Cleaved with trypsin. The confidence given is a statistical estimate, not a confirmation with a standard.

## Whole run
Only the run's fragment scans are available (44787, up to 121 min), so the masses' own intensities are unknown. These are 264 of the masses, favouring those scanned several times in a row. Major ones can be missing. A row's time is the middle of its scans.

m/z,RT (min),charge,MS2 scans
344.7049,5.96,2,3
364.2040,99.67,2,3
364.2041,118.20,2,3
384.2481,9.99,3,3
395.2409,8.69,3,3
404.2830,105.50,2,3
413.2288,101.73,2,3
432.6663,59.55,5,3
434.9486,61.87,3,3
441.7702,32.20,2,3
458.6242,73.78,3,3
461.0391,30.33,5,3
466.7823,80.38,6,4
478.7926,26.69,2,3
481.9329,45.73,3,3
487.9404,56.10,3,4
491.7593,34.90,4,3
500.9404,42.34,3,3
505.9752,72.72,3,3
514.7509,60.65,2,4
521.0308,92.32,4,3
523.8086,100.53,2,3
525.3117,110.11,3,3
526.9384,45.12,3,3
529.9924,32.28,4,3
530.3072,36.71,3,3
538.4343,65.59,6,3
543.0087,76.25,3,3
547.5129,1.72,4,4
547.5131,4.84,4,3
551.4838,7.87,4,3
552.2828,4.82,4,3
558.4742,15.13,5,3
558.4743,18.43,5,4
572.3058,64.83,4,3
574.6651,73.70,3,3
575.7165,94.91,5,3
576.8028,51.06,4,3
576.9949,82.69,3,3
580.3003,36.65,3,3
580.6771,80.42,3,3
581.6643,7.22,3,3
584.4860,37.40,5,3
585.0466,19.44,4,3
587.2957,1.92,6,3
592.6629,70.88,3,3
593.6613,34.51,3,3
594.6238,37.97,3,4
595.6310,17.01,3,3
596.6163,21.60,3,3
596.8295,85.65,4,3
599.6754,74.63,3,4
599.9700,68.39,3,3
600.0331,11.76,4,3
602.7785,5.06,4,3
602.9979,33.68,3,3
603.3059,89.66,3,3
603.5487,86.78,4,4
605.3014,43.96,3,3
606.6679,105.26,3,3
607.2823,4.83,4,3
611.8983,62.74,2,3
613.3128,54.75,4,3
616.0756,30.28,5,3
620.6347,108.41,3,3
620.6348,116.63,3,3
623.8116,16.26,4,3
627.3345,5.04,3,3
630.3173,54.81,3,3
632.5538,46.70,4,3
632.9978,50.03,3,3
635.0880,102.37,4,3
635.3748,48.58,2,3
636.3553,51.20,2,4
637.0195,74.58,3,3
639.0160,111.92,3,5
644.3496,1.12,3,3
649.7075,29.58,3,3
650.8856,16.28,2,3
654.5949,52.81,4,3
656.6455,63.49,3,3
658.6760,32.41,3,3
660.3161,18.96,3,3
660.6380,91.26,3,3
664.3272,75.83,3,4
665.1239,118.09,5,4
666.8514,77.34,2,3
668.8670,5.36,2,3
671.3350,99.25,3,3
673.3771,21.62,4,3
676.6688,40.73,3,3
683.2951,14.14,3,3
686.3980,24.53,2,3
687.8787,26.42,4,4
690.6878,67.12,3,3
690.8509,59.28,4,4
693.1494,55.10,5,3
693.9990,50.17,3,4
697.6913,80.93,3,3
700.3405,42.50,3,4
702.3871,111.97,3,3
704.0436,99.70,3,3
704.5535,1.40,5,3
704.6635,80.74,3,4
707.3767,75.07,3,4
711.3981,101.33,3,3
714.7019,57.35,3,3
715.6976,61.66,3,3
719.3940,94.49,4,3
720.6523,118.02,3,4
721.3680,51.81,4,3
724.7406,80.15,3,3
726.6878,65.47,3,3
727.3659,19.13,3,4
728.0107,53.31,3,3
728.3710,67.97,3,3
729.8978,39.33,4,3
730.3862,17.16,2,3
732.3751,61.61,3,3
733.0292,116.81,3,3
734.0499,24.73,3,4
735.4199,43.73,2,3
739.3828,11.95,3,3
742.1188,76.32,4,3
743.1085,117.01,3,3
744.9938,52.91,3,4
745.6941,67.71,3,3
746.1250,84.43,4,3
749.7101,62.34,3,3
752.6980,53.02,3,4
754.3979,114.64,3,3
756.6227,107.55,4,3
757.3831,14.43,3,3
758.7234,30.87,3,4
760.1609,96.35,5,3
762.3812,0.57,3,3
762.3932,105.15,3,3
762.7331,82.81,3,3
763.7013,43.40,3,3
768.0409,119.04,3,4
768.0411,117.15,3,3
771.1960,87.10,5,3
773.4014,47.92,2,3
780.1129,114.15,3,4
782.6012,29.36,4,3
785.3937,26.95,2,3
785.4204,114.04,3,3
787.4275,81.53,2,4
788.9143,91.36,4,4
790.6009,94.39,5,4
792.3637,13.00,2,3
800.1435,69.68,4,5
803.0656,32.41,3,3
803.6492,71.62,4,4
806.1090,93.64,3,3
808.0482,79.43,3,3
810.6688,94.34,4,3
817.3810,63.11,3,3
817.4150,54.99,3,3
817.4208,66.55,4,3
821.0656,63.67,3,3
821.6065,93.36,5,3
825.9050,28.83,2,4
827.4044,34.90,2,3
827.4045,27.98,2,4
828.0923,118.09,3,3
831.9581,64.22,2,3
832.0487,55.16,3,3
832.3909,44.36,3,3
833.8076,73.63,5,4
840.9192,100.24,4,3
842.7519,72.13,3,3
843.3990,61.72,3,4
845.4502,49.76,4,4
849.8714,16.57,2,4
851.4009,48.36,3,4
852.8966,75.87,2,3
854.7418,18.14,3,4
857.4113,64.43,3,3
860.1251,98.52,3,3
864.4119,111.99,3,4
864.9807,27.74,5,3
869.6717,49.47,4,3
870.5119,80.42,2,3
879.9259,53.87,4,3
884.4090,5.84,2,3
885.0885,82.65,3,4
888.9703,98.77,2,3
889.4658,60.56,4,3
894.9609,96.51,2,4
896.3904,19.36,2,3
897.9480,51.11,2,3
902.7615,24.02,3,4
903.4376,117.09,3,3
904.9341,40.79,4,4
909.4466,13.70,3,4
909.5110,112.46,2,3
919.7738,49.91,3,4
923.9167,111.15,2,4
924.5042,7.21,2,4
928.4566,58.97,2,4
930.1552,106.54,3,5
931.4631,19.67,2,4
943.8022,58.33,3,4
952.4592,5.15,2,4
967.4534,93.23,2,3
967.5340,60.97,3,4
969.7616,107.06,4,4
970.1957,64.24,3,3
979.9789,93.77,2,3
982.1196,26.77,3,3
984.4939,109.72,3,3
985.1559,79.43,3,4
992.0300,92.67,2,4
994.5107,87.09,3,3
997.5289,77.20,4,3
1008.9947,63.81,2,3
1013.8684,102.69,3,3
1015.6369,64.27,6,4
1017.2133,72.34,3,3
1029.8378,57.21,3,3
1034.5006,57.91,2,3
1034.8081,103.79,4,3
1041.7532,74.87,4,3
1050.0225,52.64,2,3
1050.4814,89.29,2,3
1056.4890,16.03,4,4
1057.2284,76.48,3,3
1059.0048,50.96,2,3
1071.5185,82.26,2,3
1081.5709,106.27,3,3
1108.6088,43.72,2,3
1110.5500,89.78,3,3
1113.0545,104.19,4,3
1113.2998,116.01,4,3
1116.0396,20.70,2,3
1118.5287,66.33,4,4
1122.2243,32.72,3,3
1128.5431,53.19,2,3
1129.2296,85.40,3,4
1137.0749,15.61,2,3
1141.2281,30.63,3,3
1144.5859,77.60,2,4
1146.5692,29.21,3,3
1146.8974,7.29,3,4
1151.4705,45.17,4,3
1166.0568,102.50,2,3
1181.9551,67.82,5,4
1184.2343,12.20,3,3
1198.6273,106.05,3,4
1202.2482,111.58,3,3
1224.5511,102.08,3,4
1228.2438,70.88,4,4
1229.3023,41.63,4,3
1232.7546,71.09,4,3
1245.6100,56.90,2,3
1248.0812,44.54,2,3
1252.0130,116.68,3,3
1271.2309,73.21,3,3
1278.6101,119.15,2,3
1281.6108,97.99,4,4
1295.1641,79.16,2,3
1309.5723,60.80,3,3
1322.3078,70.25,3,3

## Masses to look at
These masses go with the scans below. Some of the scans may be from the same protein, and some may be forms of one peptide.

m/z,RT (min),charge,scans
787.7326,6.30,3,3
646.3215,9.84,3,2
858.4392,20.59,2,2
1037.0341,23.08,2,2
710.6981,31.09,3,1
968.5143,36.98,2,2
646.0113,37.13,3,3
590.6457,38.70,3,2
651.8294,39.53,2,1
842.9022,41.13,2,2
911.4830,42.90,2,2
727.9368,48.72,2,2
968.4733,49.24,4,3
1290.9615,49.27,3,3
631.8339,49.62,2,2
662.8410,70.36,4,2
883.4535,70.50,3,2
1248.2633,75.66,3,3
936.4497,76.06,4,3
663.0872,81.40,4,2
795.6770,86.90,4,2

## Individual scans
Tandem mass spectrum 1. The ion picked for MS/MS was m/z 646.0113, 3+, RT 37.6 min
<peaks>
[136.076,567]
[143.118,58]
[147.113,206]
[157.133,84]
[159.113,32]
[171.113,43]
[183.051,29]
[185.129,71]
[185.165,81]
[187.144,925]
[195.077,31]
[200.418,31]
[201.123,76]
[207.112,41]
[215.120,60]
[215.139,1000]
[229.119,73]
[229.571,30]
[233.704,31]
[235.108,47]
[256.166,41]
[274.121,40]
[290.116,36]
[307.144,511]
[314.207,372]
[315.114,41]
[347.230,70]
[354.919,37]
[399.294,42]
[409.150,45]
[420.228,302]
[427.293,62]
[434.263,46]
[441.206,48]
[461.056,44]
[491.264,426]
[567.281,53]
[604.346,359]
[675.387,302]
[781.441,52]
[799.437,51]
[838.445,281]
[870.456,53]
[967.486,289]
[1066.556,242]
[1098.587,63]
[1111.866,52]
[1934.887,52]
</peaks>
Shortlist:
1. TLVIGGGNSAVEYAIALC[+57.0215]K [0.99]
From: NAD(P)/FAD-dependent oxidoreductase (RGC63_01640, A0AAW9KP34)
Peak labels:
215.139 → b2
187.144 → a2
136.076 → Y immonium
307.144 → y2
491.264 → y4
314.207 → b3
604.346 → y5
420.228 → y3
675.387 → y6
967.486 → y8
838.445 → y7
1066.556 → y9
147.113 → y1
157.133 → internal-AI-CO
201.123 → internal-VE-CO
229.119 → internal-VE
185.129 → internal-AI
1098.587 → b12
427.293 → b4
143.118 → internal-IG-CO
870.456 → b10
799.437 → b9
235.108 → internal-YA
171.113 → internal-IG
399.294 → a4
256.166 → internal-AIA
207.112 → internal-YA-CO
274.121 → internal-LC[+57.0215]
290.116 → y2-NH3

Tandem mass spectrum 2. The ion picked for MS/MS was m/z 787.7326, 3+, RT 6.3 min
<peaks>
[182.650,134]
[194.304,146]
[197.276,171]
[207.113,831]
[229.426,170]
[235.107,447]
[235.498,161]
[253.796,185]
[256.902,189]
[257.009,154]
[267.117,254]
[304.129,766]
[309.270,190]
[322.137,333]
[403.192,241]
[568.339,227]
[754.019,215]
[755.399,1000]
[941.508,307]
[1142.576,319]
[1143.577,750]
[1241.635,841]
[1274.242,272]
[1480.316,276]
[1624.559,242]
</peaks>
Shortlist:
1. AYSVIEESQIVNSSVGPFAHAR [0.90]
From: UDP-N-acetylglucosamine diphosphorylase/glucosamine-1-phosphate N-acetyltransferase (B0X69_03525, A0A4Y4X042)
Peak labels:
755.399 → y7
1241.635 → y12
207.113 → a2
304.129 → b3-H2O
235.107 → b2
322.137 → b3
1142.576 → y11
941.508 → y9
403.192 → b4-H2O

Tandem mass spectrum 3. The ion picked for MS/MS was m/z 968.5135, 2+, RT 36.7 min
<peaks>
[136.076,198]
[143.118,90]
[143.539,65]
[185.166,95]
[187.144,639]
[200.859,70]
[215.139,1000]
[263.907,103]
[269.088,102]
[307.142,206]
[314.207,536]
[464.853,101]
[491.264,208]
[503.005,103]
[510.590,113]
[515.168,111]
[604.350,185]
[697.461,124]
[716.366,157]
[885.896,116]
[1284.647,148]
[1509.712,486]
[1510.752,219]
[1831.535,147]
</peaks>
Same neutral mass as scan 1, at another charge. The peaks in common include scan 1's b2, b3, y2, y4 and y5.
Shortlist:
1. TLVIGGGNSAVEYAIALC[+57.0215]K [0.90]
From: NAD(P)/FAD-dependent oxidoreductase (RGC63_01640, A0AAW9KP34)
Peak labels:
215.139 → b2
187.144 → a2
314.207 → b3
1509.712 → y15
491.264 → y4
307.142 → y2
136.076 → Y immonium
604.350 → y5

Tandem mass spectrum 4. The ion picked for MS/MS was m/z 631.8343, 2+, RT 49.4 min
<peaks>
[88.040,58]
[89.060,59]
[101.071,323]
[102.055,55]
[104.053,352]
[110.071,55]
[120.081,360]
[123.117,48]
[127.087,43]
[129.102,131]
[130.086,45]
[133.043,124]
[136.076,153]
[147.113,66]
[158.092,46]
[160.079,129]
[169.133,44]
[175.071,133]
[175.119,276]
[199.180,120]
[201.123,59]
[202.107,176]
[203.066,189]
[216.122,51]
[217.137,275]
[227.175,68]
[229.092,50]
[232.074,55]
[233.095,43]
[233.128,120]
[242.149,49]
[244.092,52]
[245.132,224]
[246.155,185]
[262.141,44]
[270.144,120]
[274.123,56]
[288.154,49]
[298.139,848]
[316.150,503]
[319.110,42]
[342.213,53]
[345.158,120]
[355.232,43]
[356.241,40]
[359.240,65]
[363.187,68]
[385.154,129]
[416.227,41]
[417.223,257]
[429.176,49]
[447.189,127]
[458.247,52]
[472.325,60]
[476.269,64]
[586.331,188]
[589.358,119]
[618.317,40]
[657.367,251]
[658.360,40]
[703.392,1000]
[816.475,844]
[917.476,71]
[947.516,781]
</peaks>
Shortlist:
1. DSIMLAC[+57.0215]ILAR [0.99]
From: tRNA 2-thiocytidine(32) synthetase TtcA (B0X69_00150, A0A4Y4XCN1)
Peak labels:
703.392 → y6
298.139 → b3-H2O
816.475 → y7
947.516 → y8
316.150 → b3
104.053 → M immonium
175.119 → y1
217.137 → internal-IM-CO
245.132 → internal-IM
203.066 → b2
246.155 → y2
175.071 → a2
447.189 → b4
133.043 → C(cam) immonium
199.180 → internal-IL-CO
345.158 → internal-LAC[+57.0215]
227.175 → internal-IL
359.240 → y3
472.325 → y4
201.123 → internal-SI
88.040 → a1
274.123 → internal-C[+57.0215]I
232.074 → internal-AC[+57.0215]
342.213 → y3-NH3
458.247 → internal-LAC[+57.0215]I
429.176 → b4-H2O
288.154 → a3
158.092 → y1-NH3

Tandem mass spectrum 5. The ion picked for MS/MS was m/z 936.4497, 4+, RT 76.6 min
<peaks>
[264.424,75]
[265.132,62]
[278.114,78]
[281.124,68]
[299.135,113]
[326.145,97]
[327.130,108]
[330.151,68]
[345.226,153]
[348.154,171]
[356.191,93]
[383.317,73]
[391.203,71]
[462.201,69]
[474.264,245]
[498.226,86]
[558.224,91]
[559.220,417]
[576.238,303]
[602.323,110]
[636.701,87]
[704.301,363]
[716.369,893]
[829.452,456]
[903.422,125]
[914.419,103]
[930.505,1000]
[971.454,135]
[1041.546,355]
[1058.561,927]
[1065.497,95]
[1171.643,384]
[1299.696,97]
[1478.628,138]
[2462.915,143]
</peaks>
Shortlist:
1. NNPYSPQGIETNYYLNPNSYNQIQTINQELGR [0.90]
From: Adhesin-binding fucosylated histo-blood group antigen (babB, Q7WV87)
Peak labels:
930.505 → y8
1058.561 → y9
716.369 → y6
829.452 → y7
559.220 → b5-NH3
1171.643 → y10
704.301 → internal-PNSYNQ
1041.546 → y9-NH3
576.238 → b5
474.264 → y4
348.154 → internal-PYS
345.226 → y3
971.454 → b9
299.135 → internal-PNS
602.323 → y5
327.130 → internal-YY
326.145 → b3
1299.696 → y11
356.191 → internal-NQI
558.224 → b5-H2O
278.114 → internal-NY
391.203 → internal-YLN
462.201 → internal-NPYS
281.124 → internal-PNS-H2O

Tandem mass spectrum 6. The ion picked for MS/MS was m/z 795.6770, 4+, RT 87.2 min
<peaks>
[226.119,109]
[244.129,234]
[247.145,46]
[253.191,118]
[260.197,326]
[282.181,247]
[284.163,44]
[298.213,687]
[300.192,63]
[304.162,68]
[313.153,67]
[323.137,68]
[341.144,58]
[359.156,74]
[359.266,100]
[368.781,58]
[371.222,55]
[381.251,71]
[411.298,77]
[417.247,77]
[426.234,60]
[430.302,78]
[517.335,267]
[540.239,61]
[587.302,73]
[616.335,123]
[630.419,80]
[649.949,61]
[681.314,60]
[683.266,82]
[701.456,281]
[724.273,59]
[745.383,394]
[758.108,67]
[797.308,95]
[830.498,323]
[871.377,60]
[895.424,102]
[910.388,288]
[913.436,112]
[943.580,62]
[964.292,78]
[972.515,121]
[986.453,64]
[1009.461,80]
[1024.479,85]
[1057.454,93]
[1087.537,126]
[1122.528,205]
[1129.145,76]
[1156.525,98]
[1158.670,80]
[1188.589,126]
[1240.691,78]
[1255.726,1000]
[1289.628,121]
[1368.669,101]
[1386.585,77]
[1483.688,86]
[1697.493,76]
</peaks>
Shortlist:
1. VVVISVDEHDNIFVDDKPTNLEALSAVIK [0.90]
From: a variant or close relative of Biopolymer transport protein ExbD (exbD, A0A1Q2QV09)
Peak labels:
1255.726 → y12
298.213 → b3
260.197 → y2
830.498 → y8
701.456 → y7
517.335 → y5
282.181 → internal-VIS-H2O
244.129 → internal-DK
359.266 → y3
1158.670 → y11
630.419 → y6
430.302 → y4
411.298 → b4
359.156 → internal-DDK
313.153 → internal-PTN
300.192 → internal-VIS
943.580 → y9
426.234 → internal-PTNL
247.145 → internal-FV

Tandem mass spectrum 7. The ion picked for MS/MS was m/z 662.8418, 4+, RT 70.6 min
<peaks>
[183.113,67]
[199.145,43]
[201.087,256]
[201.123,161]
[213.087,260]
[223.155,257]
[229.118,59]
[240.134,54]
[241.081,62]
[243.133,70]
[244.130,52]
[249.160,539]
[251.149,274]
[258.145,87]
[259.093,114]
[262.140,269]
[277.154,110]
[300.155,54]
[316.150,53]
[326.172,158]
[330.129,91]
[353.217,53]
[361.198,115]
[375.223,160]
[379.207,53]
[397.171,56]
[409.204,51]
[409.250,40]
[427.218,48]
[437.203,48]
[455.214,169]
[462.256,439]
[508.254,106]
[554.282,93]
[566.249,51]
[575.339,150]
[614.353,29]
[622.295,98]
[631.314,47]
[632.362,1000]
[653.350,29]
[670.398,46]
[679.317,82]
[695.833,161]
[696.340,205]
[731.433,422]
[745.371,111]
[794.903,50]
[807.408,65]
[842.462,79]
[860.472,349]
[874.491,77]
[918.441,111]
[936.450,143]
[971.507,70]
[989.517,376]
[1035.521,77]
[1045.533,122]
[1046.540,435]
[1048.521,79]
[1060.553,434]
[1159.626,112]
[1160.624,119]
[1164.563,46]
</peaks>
Shortlist:
1. HIQENGKEPDLEVVAEEVGLSLDK [0.99]
From: a variant or close relative of RNA polymerase sigma factor RpoD (rpoD, Q9ZMY3)
Peak labels:
632.362 → y6
462.256 → y4
1060.553 → y10
731.433 → y7
989.517 → y9
860.472 → y8
251.149 → b2
262.140 → y2
213.087 → internal-PD
223.155 → a2
201.087 → internal-AE
696.340 → b12^2+i
455.214 → internal-EPDL
695.833 → b12^2
201.123 → internal-LS
375.223 → y3
326.172 → internal-PDL
575.339 → y5
936.450 → b8
1160.624 → y11+i
361.198 → b3-H2O
259.093 → internal-EE
1159.626 → y11
918.441 → b8-H2O
745.371 → b13^2
508.254 → b4
622.295 → b5
554.282 → internal-PDLEV
330.129 → internal-AEE
258.145 → internal-KE
679.317 → b6
842.462 → y8-H2O
971.507 → y9-H2O
243.133 → internal-LE
183.113 → internal-LS-H2O
807.408 → b7
241.081 → internal-EE-H2O
229.118 → internal-DL
240.134 → internal-KE-H2O
300.155 → internal-VAE
316.150 → internal-SLD
379.207 → b3
244.130 → y2-H2O
794.903 → b14^2
631.314 → b11^2
199.145 → internal-VV
614.353 → y6-H2O
653.350 → internal-PDLEVV

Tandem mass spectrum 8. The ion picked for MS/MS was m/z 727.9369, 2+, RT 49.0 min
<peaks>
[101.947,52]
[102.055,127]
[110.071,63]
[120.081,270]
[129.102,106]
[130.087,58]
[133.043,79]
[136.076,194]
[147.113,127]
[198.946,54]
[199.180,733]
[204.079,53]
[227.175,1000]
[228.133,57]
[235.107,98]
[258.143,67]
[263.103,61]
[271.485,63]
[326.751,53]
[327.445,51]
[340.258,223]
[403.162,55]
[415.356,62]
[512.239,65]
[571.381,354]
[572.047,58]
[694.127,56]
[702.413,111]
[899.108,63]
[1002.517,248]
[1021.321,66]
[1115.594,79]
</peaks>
Shortlist:
1. ILILNADMPLITK [0.99]
From: a variant or close relative of UDP-N-acetylglucosamine diphosphorylase/glucosamine-1-phosphate N-acetyltransferase (B0X69_03525, A0A4Y4X042)
Peak labels:
227.175 → b2
199.180 → a2
571.381 → y5
1002.517 → y9
340.258 → b3
147.113 → y1
702.413 → y6
129.102 → y1-H2O
1115.594 → y10
130.087 → y1-NH3
228.133 → internal-LN

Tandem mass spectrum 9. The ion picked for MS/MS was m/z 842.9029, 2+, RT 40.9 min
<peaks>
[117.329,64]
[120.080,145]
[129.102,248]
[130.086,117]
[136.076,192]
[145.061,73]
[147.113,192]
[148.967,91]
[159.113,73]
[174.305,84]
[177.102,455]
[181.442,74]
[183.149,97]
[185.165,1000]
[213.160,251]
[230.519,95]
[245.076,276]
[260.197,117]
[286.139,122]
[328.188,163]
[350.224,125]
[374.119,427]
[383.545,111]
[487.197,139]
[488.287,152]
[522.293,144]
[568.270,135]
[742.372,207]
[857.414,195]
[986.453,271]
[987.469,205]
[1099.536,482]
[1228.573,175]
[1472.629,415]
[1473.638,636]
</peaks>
Shortlist:
1. VLDEELEDGYDFLK [0.99]
From: RNA polymerase sigma factor RpoD (rpoD, Q9ZMY3)
Peak labels:
185.165 → a2
1473.638 → y12+i
1099.536 → y9
374.119 → internal-DEE
1472.629 → y12
245.076 → internal-DE
986.453 → y8
213.160 → b2
129.102 → y1-H2O
742.372 → y6
987.469 → y8+i
857.414 → y7
147.113 → y1
136.076 → Y immonium
1228.573 → y10
328.188 → b3
120.080 → F immonium
522.293 → y4
487.197 → internal-LDEE
568.270 → b5-H2O
130.086 → y1-NH3
260.197 → y2

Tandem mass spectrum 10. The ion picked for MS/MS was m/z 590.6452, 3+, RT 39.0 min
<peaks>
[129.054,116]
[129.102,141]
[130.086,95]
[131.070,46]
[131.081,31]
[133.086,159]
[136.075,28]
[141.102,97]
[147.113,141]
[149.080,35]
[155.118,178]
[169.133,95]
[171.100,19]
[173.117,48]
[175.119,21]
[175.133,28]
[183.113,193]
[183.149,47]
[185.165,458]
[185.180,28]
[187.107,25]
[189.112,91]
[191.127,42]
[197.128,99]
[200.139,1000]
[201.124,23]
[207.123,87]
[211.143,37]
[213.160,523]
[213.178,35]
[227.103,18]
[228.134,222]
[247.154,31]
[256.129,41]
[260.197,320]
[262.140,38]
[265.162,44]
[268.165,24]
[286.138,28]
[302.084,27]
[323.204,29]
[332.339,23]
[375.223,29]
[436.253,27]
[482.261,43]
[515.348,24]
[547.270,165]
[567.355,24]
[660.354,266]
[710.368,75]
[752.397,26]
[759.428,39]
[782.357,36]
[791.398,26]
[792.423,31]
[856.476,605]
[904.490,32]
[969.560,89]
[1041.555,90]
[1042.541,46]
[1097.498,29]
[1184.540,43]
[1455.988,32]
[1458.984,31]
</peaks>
Shortlist:
1. NIVSSIDHIMREDLK [0.99]
From: RNA polymerase sigma factor RpoD (rpoD, Q9ZMY3)
Peak labels:
200.139 → a2
260.197 → y2
228.134 → b2
547.270 → b10-NH3^2
129.102 → y1-H2O
147.113 → y1
130.086 → y1-NH3
1041.555 → y8
904.490 → y7
375.223 → y3
Probably co-isolated: VLLPVIGDLDK (2+, m/z 591.36): b2 213.160, y2 262.140, y6 660.354, y7 759.428, y8 856.476, y9 969.560

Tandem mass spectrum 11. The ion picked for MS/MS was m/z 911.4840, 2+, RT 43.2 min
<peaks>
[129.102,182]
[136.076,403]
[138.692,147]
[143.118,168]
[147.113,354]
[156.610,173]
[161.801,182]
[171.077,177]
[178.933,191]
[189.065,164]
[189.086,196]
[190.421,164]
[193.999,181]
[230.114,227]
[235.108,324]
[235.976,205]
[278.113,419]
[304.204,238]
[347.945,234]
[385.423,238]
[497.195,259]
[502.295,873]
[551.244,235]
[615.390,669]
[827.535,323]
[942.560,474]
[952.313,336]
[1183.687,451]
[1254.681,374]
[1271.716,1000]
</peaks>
Shortlist:
1. FSSTQSELDIVLGGGIAK [0.90]
From: DNA repair protein RadA (radA, P56148)
Peak labels:
1271.716 → y13
502.295 → y6
615.390 → y7
942.560 → y10
1254.681 → y13-NH3
147.113 → y1
235.108 → b2
827.535 → y9
551.244 → b5
230.114 → internal-TQ
189.086 → internal-ST
129.102 → y1-H2O
171.077 → internal-ST-H2O

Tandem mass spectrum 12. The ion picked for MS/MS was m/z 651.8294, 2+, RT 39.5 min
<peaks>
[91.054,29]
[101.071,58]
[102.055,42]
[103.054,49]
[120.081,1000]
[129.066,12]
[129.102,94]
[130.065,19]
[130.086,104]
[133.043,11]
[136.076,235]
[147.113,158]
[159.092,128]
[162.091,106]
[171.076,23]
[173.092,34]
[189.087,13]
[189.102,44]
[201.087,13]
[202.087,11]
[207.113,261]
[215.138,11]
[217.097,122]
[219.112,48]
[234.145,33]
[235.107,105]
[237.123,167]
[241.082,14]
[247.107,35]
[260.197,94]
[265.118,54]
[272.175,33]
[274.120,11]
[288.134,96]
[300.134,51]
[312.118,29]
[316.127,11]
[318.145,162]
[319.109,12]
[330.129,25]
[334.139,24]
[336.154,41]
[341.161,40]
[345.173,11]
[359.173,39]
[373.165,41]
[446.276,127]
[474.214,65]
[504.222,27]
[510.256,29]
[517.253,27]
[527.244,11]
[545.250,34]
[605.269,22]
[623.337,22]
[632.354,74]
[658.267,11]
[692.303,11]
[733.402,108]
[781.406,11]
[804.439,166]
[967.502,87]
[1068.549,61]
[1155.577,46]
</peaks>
Shortlist:
1. FSTYATWWIK [0.99]
From: RNA polymerase sigma factor RpoD (rpoD, Q9ZMY3)
Peak labels:
120.081 → F immonium
207.113 → a2
136.076 → Y immonium
237.123 → internal-TY-CO
804.439 → y6
318.145 → b3-H2O
147.113 → y1
159.092 → W immonium
446.276 → y3
217.097 → b2-H2O
733.402 → y5
235.107 → b2
130.086 → y1-NH3
288.134 → internal-TW
129.102 → y1-H2O
260.197 → y2
967.502 → y7
632.354 → y4
474.214 → internal-TWW
1068.549 → y8
265.118 → internal-TY
1155.577 → y9
336.154 → b3
373.165 → internal-WW
341.161 → internal-ATW-H2O
359.173 → internal-ATW
247.107 → internal-TY-H2O
545.250 → internal-ATWW
173.092 → internal-AT
171.076 → internal-ST-H2O
189.087 → internal-ST
345.173 → internal-WW-CO

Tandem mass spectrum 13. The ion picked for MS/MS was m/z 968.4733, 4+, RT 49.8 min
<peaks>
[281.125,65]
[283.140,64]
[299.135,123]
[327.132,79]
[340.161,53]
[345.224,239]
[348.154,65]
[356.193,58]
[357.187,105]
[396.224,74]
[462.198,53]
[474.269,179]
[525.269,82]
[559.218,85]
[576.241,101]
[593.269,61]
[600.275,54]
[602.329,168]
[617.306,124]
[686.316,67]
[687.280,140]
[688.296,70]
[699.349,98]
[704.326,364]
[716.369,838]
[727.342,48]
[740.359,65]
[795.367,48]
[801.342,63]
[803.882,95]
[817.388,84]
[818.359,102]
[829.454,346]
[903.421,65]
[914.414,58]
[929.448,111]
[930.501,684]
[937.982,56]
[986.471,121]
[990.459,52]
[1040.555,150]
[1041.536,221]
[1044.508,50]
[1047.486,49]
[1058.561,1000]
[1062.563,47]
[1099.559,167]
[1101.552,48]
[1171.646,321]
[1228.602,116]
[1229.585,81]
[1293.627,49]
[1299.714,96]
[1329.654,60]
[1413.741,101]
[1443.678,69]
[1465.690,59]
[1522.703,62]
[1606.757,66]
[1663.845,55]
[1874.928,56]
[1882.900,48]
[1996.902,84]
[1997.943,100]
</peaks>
Relative to scan 5, the neutral mass is about 128.09 Da heavier. Shared peaks include that scan's y4, y5, y6, y7, y8, y9, y10 and y11. Shifted by that mass: scan 5's b5 to 704.326 (b6 here), b9 to 1099.559 (b10 here).
Shortlist:
1. KNNPYSPQGIETNYYLNPNSYNQIQTINQELGR [0.99]
From: Adhesin-binding fucosylated histo-blood group antigen (babB, Q7WV87)
Peak labels:
1058.561 → y9
716.369 → y6
930.501 → y8
704.326 → b6
829.454 → y7
1171.646 → y10
345.224 → y3
1041.536 → y9-NH3
474.269 → y4
602.329 → y5
1099.559 → b10
1040.555 → y9-H2O
617.306 → b5
299.135 → internal-PNS
986.471 → b9
1228.602 → b11
929.448 → b8
357.187 → b3
1413.741 → y12
576.241 → internal-PNSYN
699.349 → y6-NH3
1299.714 → y11
803.882 → b14^2
525.269 → internal-PQGIE
1229.585 → b21^2
327.132 → internal-YY
396.224 → internal-PQGI
1443.678 → b13
686.316 → b6-H2O
1606.757 → b14
348.154 → internal-PYS
281.125 → internal-PNS-H2O
283.140 → internal-PQG
1329.654 → b12
356.193 → internal-NQI
1874.928 → y16
937.982 → y16^2
1663.845 → y14
600.275 → b5-NH3
340.161 → b3-NH3
462.198 → internal-NPYS
990.459 → b17-NH3^2
1047.486 → b18^2
1882.900 → b16
795.367 → b14-NH3^2

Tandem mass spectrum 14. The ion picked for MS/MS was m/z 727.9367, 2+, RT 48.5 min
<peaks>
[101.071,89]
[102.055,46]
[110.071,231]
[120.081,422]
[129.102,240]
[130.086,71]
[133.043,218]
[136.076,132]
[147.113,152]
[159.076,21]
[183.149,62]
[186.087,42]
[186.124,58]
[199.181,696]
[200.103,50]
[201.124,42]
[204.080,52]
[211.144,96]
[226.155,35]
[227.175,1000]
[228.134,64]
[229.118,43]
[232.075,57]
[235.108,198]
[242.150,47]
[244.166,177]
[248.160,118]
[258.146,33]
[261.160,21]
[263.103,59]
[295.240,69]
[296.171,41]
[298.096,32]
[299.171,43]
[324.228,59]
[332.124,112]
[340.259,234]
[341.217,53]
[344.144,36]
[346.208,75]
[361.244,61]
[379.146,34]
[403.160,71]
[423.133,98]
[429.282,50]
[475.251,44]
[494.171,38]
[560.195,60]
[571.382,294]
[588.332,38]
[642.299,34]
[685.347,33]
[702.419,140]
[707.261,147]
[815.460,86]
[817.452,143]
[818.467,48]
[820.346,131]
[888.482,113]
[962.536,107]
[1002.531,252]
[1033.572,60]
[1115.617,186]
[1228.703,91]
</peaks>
Same precursor as scan 8. Shared peaks include scan 8's b2, b3, y1, y5, y6, y9 and y10.
Shortlist:
1. ILILNADMPLITK [0.99]
From: a variant or close relative of UDP-N-acetylglucosamine diphosphorylase/glucosamine-1-phosphate N-acetyltransferase (B0X69_03525, A0A4Y4X042)
Peak labels:
227.175 → b2
199.181 → a2
571.382 → y5
1002.531 → y9
129.102 → y1-H2O
340.259 → b3
1115.617 → y10
147.113 → y1
817.452 → y7
702.419 → y6
248.160 → y2
888.482 → y8
211.144 → internal-PL
1228.703 → y11
130.086 → y1-NH3
228.134 → internal-LN
183.149 → internal-PL-CO
361.244 → y3
324.228 → internal-PLI
341.217 → internal-ILN
818.467 → y7+i
299.171 → internal-LNA
186.087 → internal-NA
Probably co-isolated: HC[+57.0215]DFFLLDDAQFLQGKPK (3+, m/z 727.03): y2 244.166, b2 298.096, y4 429.282, b4 560.195, b5 707.261, b6 820.346

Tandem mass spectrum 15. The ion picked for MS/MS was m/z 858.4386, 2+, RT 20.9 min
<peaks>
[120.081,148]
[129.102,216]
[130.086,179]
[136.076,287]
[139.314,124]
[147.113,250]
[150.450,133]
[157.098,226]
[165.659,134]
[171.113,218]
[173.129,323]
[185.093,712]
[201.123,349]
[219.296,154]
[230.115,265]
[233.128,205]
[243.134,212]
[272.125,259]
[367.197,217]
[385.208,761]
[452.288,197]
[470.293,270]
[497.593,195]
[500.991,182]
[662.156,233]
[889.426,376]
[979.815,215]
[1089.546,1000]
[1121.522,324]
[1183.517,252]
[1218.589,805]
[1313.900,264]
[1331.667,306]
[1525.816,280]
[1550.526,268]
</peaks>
Shortlist:
1. LGVDIESLEEDGAQIK [0.90]
From: NAD(P)/FAD-dependent oxidoreductase (RGC63_01640, A0AAW9KP34)
Peak labels:
1089.546 → y10
1218.589 → y11
385.208 → b4
889.426 → y8
1331.667 → y12
272.125 → internal-GVD
147.113 → y1
171.113 → b2
367.197 → b4-H2O
129.102 → y1-H2O
130.086 → y1-NH3

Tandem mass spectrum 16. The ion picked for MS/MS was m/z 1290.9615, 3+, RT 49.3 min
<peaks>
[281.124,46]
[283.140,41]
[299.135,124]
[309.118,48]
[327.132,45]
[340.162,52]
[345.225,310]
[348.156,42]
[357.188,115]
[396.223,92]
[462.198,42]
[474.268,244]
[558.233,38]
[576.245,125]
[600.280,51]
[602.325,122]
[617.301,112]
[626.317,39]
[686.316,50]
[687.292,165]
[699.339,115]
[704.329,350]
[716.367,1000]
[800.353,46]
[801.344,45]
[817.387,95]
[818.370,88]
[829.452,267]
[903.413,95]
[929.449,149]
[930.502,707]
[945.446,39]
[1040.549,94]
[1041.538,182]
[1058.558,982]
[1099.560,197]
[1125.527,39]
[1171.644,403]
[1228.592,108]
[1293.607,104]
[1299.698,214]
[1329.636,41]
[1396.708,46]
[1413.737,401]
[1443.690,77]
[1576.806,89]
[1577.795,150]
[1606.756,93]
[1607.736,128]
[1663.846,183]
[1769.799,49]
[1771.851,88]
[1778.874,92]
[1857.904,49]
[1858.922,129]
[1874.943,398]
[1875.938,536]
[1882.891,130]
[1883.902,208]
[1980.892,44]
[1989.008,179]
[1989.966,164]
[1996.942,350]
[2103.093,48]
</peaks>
The same neutral mass as scan 13, at another charge. Recurring here: that scan's y7, y8, y9, y10, y11, y12, y14 and y16.
Shortlist:
1. KNNPYSPQGIETNYYLNPNSYNQIQTINQELGR [0.99]
From: Adhesin-binding fucosylated histo-blood group antigen (babB, Q7WV87)
Peak labels:
716.367 → y6
1058.558 → y9
930.502 → y8
1875.938 → y16+i
1171.644 → y10
1413.737 → y12
1874.943 → y16
704.329 → b6
1996.942 → b17
345.225 → y3
829.452 → y7
474.268 → y4
1299.698 → y11
1883.902 → b16+i
1099.560 → b10
1663.846 → y14
1041.538 → y9-NH3
1989.008 → y17
1577.795 → y13+i
929.449 → b8
1882.891 → b16
1607.736 → b14+i
576.245 → internal-PNSYN
299.135 → internal-PNS
602.325 → y5
357.188 → b3
699.339 → y6-NH3
617.301 → b5
1228.592 → b11
1040.549 → y9-H2O
1606.756 → b14
396.223 → internal-PQGI
1576.806 → y13
1443.690 → b13
340.162 → b3-NH3
600.280 → b5-NH3
686.316 → b6-H2O
1769.799 → b15
1857.904 → y16-NH3
1396.708 → y12-NH3
281.124 → internal-PNS-H2O
327.132 → internal-YY
348.156 → internal-PYS
462.198 → internal-NPYS
283.140 → internal-PQG
1329.636 → b12
626.317 → internal-PQGIET

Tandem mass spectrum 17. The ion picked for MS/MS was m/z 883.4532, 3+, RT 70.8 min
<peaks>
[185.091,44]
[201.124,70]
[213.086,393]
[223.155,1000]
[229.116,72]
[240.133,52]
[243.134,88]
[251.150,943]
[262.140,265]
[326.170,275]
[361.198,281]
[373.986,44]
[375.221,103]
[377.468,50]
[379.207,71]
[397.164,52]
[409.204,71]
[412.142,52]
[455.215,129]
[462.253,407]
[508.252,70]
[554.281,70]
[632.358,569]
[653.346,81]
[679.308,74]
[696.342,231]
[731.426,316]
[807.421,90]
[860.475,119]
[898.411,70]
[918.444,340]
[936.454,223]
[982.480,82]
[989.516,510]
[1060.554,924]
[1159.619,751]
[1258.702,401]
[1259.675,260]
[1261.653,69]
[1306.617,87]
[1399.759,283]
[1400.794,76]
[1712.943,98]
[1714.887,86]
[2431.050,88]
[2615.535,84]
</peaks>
Same neutral mass as scan 7, at another charge and at about the same time. Shared peaks include that scan's y3, y4, y6, y7, y8, y9, y10 and y11.
Shortlist:
1. HIQENGKEPDLEVVAEEVGLSLDK [0.99]
From: a variant or close relative of RNA polymerase sigma factor RpoD (rpoD, Q9ZMY3)
Peak labels:
223.155 → a2
251.150 → b2
1060.554 → y10
1159.619 → y11
632.358 → y6
989.516 → y9
462.253 → y4
1258.702 → y12
213.086 → internal-PD
918.444 → b8-H2O
731.426 → y7
361.198 → b3-H2O
326.170 → internal-PDL
262.140 → y2
936.454 → b8
455.215 → internal-EPDL
860.475 → y8
375.221 → y3
1712.943 → y16
807.421 → b7
243.134 → internal-LE
653.346 → internal-PDLEVV
679.308 → b6
229.116 → internal-DL
379.207 → b3
554.281 → internal-PDLEV
201.124 → internal-LS
508.252 → b4
1261.653 → b11
185.091 → internal-PD-CO

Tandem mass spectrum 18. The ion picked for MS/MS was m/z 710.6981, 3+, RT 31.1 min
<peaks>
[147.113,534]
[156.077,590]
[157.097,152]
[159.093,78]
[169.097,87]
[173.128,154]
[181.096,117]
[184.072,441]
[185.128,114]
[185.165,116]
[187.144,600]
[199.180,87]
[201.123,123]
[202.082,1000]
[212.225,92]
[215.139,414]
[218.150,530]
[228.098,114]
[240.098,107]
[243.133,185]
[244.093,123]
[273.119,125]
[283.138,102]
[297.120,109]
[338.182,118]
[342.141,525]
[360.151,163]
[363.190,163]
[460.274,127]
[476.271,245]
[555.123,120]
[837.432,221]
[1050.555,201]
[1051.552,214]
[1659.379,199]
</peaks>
Shortlist:
1. [+57.0215]-SGASIATALNHGYDAAIEIAK [0.40]
2. another sequence or form [0.60]
From: a variant or close relative of NAD(P)/FAD-dependent oxidoreductase (RGC63_01640, A0AAW9KP34), if the peptide is right
Peak labels:
202.082 → b2
147.113 → y1
218.150 → y2
342.141 → b4-H2O
184.072 → b2-H2O
215.139 → internal-IE-CO
1051.552 → y10+i
1050.555 → y10
243.133 → internal-IE
360.151 → b4
460.274 → y4
273.119 → b3
201.123 → y2-NH3
185.128 → internal-IA

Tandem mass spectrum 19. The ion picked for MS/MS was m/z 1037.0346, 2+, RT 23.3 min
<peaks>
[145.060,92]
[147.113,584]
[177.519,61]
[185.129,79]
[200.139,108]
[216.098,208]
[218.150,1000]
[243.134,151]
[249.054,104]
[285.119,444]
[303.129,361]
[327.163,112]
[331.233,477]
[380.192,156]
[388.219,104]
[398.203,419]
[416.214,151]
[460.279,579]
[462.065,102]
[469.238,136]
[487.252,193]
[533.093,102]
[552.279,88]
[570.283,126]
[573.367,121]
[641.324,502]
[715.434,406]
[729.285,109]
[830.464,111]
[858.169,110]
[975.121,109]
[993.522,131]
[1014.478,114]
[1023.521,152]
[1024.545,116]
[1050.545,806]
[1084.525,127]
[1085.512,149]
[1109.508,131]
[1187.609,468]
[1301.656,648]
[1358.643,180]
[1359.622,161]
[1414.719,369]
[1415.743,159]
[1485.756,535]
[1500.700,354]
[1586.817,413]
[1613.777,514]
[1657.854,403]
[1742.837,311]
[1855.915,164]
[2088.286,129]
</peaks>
Shortlist:
1. SGASIATALNHGYDAAIEIAK [0.99]
From: a variant or close relative of NAD(P)/FAD-dependent oxidoreductase (RGC63_01640, A0AAW9KP34)
Peak labels:
218.150 → y2
1050.545 → y10
1301.656 → y12
147.113 → y1
460.279 → y4
1485.756 → y14
1613.777 → b17
641.324 → b8-H2O
331.233 → y3
1187.609 → y11
285.119 → b4-H2O
398.203 → b5-H2O
1586.817 → y15
715.434 → y7
1657.854 → y16
1414.719 → y13
303.129 → b4
1500.700 → b16
1742.837 → b18
216.098 → b3
487.252 → b6
1358.643 → b14
1855.915 → b19
1415.743 → y13+i
1023.521 → b11
243.134 → internal-IE
416.214 → b5
469.238 → b6-H2O
993.522 → y9
570.283 → b7-H2O
573.367 → y5
830.464 → y8
200.139 → y2-H2O
388.219 → a5
145.060 → b2
185.129 → internal-IA

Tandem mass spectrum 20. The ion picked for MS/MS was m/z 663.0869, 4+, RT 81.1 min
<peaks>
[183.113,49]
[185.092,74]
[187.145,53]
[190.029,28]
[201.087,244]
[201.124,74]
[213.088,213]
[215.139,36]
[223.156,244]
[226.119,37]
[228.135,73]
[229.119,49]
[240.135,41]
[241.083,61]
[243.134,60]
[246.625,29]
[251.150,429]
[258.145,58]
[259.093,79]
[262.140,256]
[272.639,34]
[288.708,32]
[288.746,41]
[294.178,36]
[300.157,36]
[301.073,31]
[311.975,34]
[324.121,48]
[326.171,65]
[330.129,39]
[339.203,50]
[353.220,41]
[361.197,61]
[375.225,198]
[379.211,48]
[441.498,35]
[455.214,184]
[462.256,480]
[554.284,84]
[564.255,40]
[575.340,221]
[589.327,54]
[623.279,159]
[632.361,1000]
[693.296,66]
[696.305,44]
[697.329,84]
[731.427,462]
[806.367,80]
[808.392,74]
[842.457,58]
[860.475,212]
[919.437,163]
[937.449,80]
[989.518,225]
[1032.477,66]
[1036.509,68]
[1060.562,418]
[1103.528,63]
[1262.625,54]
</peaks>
Compared with scan 7, the neutral mass is about 0.98 Da heavier. The peaks in common include scan 7's y3, y4, y5, y6, y7, y8, y9 and y10. Shifted by that mass: that scan's b5 to 623.279, b7 to 808.392, b8 to 937.449.
Shortlist:
1. HIQEN[+0.9840]GKEPDLEVVAEEVGLSLDK [0.95]
From: a variant or close relative of RNA polymerase sigma factor RpoD (rpoD, Q9ZMY3)
Peak labels:
632.361 → y6
462.256 → y4
731.427 → y7
251.150 → b2
1060.562 → y10
262.140 → y2
223.156 → a2
201.087 → internal-AE
989.518 → y9
575.340 → y5
213.088 → internal-PD
860.475 → y8
375.225 → y3
455.214 → internal-EPDL
919.437 → b8-H2O
623.279 → b5
554.284 → b15^3
937.449 → b8
259.093 → internal-EE
808.392 → b7
201.124 → internal-LS
185.092 → internal-PD-CO
326.171 → internal-PDL
361.197 → b3-H2O
241.083 → internal-EE-H2O
243.134 → internal-LE
258.145 → internal-KE
842.457 → y8-H2O
183.113 → internal-LS-H2O
229.119 → internal-DL
379.211 → b3
240.135 → internal-KE-H2O
330.129 → internal-AEE
215.139 → internal-LE-CO
300.157 → internal-VAE

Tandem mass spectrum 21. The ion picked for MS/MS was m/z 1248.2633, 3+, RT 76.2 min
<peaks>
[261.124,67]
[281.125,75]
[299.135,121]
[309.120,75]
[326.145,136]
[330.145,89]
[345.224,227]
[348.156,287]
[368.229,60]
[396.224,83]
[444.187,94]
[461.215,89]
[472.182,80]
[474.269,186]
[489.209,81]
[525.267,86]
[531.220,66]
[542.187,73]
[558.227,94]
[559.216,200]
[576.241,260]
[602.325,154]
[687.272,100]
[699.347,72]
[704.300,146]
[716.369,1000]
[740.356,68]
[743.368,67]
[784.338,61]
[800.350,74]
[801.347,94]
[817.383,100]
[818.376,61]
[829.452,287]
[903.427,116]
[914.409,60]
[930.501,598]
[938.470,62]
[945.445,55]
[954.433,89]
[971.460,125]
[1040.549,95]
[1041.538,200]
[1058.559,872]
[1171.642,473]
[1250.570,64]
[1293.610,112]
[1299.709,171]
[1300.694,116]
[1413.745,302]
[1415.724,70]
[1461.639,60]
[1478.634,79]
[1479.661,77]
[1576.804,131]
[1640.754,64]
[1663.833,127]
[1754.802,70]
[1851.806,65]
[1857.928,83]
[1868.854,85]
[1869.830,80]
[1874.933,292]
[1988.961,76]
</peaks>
Same neutral mass as scan 5, at another charge and at about the same time. Shared peaks include scan 5's y4, y5, y6, y7, y8, y9, y10 and y11.
Shortlist:
1. NNPYSPQGIETNYYLNPNSYNQIQTINQELGR [0.98]
From: Adhesin-binding fucosylated histo-blood group antigen (babB, Q7WV87)
Peak labels:
716.369 → y6
1058.559 → y9
930.501 → y8
1171.642 → y10
1413.745 → y12
1874.933 → y16
348.156 → internal-PYS
829.452 → y7
576.241 → b5
345.224 → y3
1041.538 → y9-NH3
559.216 → b5-NH3
474.269 → y4
1299.709 → y11
602.325 → y5
704.300 → internal-PNSYNQ
326.145 → b3
1576.804 → y13
1663.833 → y14
971.460 → b9
299.135 → internal-PNS
1300.694 → y11+i
1040.549 → y9-H2O
558.227 → b5-H2O
801.347 → b7
330.145 → internal-PYS-H2O
461.215 → a4
954.433 → b9-NH3
525.267 → internal-PQGIE
1868.854 → b16
396.224 → internal-PQGI
489.209 → b4
1869.830 → b16+i
472.182 → b4-NH3
1988.961 → y17
309.120 → b3-NH3
281.125 → internal-PNS-H2O
699.347 → y6-NH3
1754.802 → b15
261.124 → internal-PY
1851.806 → b16-NH3
1461.639 → b13-NH3

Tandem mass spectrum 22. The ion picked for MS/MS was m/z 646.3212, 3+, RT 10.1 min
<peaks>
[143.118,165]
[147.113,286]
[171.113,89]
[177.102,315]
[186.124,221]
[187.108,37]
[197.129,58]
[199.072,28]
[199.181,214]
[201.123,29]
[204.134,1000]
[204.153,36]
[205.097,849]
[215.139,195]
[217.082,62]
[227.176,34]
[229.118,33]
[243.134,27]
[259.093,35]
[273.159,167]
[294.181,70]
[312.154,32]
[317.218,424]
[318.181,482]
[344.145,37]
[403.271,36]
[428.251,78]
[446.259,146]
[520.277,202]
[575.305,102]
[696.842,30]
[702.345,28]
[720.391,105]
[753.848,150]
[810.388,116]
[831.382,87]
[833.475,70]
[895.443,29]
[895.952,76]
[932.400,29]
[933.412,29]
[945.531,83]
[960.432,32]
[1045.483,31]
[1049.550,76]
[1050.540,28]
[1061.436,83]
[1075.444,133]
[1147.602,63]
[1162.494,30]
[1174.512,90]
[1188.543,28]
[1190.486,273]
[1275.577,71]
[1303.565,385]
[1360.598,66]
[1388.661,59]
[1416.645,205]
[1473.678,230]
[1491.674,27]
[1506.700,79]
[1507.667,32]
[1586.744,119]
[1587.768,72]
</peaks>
Shortlist:
1. FGLLDDESDRTLEEIGK [0.99]
From: RNA polymerase sigma factor RpoD (rpoD, Q9ZMY3)
Peak labels:
204.134 → y2
205.097 → b2
318.181 → b3
317.218 → y3
177.102 → a2
147.113 → y1
1473.678 → b13-H2O
186.124 → y2-H2O
199.181 → internal-LL-CO
215.139 → internal-TL
143.118 → internal-GL-CO
753.848 → y13^2
446.259 → y4
810.388 → y14^2
575.305 → y5
171.113 → internal-GL
945.531 → y8
1506.700 → y13
428.251 → y4-H2O
1147.602 → y10
217.082 → internal-ES
197.129 → internal-TL-H2O
344.145 → internal-LDD
187.108 → y2-NH3
259.093 → internal-EE
227.176 → internal-LL
229.118 → internal-LD
201.123 → internal-LD-CO
895.443 → y16^2
199.072 → internal-ES-H2O
243.134 → internal-LE
1491.674 → b13

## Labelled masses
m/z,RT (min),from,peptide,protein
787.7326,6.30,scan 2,AYSVIEESQIVNSSVGPFAHAR,UDP-N-acetylglucosamine diphosphorylase/glucosamine-1-phosphate N-acetyltransferase (A0A4Y4X042)
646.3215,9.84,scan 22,FGLLDDESDRTLEEIGK,rpoD
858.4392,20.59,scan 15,LGVDIESLEEDGAQIK,NAD(P)/FAD-dependent oxidoreductase (A0AAW9KP34)
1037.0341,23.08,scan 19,SGASIATALNHGYDAAIEIAK,a variant or close relative of NAD(P)/FAD-dependent oxidoreductase (A0AAW9KP34)
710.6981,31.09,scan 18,[+57.0215]-SGASIATALNHGYDAAIEIAK (only a guess),"a variant or close relative of NAD(P)/FAD-dependent oxidoreductase (A0AAW9KP34), if the peptide is right"
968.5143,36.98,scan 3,TLVIGGGNSAVEYAIALC[+57.0215]K,NAD(P)/FAD-dependent oxidoreductase (A0AAW9KP34)
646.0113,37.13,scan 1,TLVIGGGNSAVEYAIALC[+57.0215]K,NAD(P)/FAD-dependent oxidoreductase (A0AAW9KP34)
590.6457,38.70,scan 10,NIVSSIDHIMREDLK,rpoD
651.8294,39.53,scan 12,FSTYATWWIK,rpoD
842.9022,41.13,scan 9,VLDEELEDGYDFLK,rpoD
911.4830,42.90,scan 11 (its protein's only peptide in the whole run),FSSTQSELDIVLGGGIAK,radA (rests on one peptide)
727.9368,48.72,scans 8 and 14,ILILNADMPLITK,a variant or close relative of UDP-N-acetylglucosamine diphosphorylase/glucosamine-1-phosphate N-acetyltransferase (A0A4Y4X042)
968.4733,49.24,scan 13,KNNPYSPQGIETNYYLNPNSYNQIQTINQELGR,babB
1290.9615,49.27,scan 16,KNNPYSPQGIETNYYLNPNSYNQIQTINQELGR,babB
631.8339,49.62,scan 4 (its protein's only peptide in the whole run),DSIMLAC[+57.0215]ILAR,tRNA 2-thiocytidine(32) synthetase TtcA (A0A4Y4XCN1) (rests on one peptide)
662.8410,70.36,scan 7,HIQENGKEPDLEVVAEEVGLSLDK,a variant or close relative of rpoD
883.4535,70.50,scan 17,HIQENGKEPDLEVVAEEVGLSLDK,a variant or close relative of rpoD
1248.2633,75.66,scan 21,NNPYSPQGIETNYYLNPNSYNQIQTINQELGR,babB
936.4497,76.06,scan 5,NNPYSPQGIETNYYLNPNSYNQIQTINQELGR,babB
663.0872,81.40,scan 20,HIQEN[+0.9840]GKEPDLEVVAEEVGLSLDK,a variant or close relative of rpoD
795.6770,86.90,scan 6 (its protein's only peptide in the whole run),VVVISVDEHDNIFVDDKPTNLEALSAVIK,a variant or close relative of exbD (rests on one peptide)

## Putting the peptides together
- Scans 1, 3, 15 and 19: 3 peptides of NAD(P)/FAD-dependent oxidoreductase (RGC63_01640, A0AAW9KP34) or of its close relatives. Scan 18 may belong here too.
- Scans 2, 8 and 14: 2 peptides of UDP-N-acetylglucosamine diphosphorylase/glucosamine-1-phosphate N-acetyltransferase (B0X69_03525, A0A4Y4X042) or of its close relatives.
- Scans 5, 13, 16 and 21: 2 peptides of Adhesin-binding fucosylated histo-blood group antigen (babB, Q7WV87). These scans cover residues 472-504 of its 694 residues.
- Scans 7, 9, 10, 12, 17, 20 and 22: 5 peptides of RNA polymerase sigma factor RpoD (rpoD, Q9ZMY3) or of its close relatives.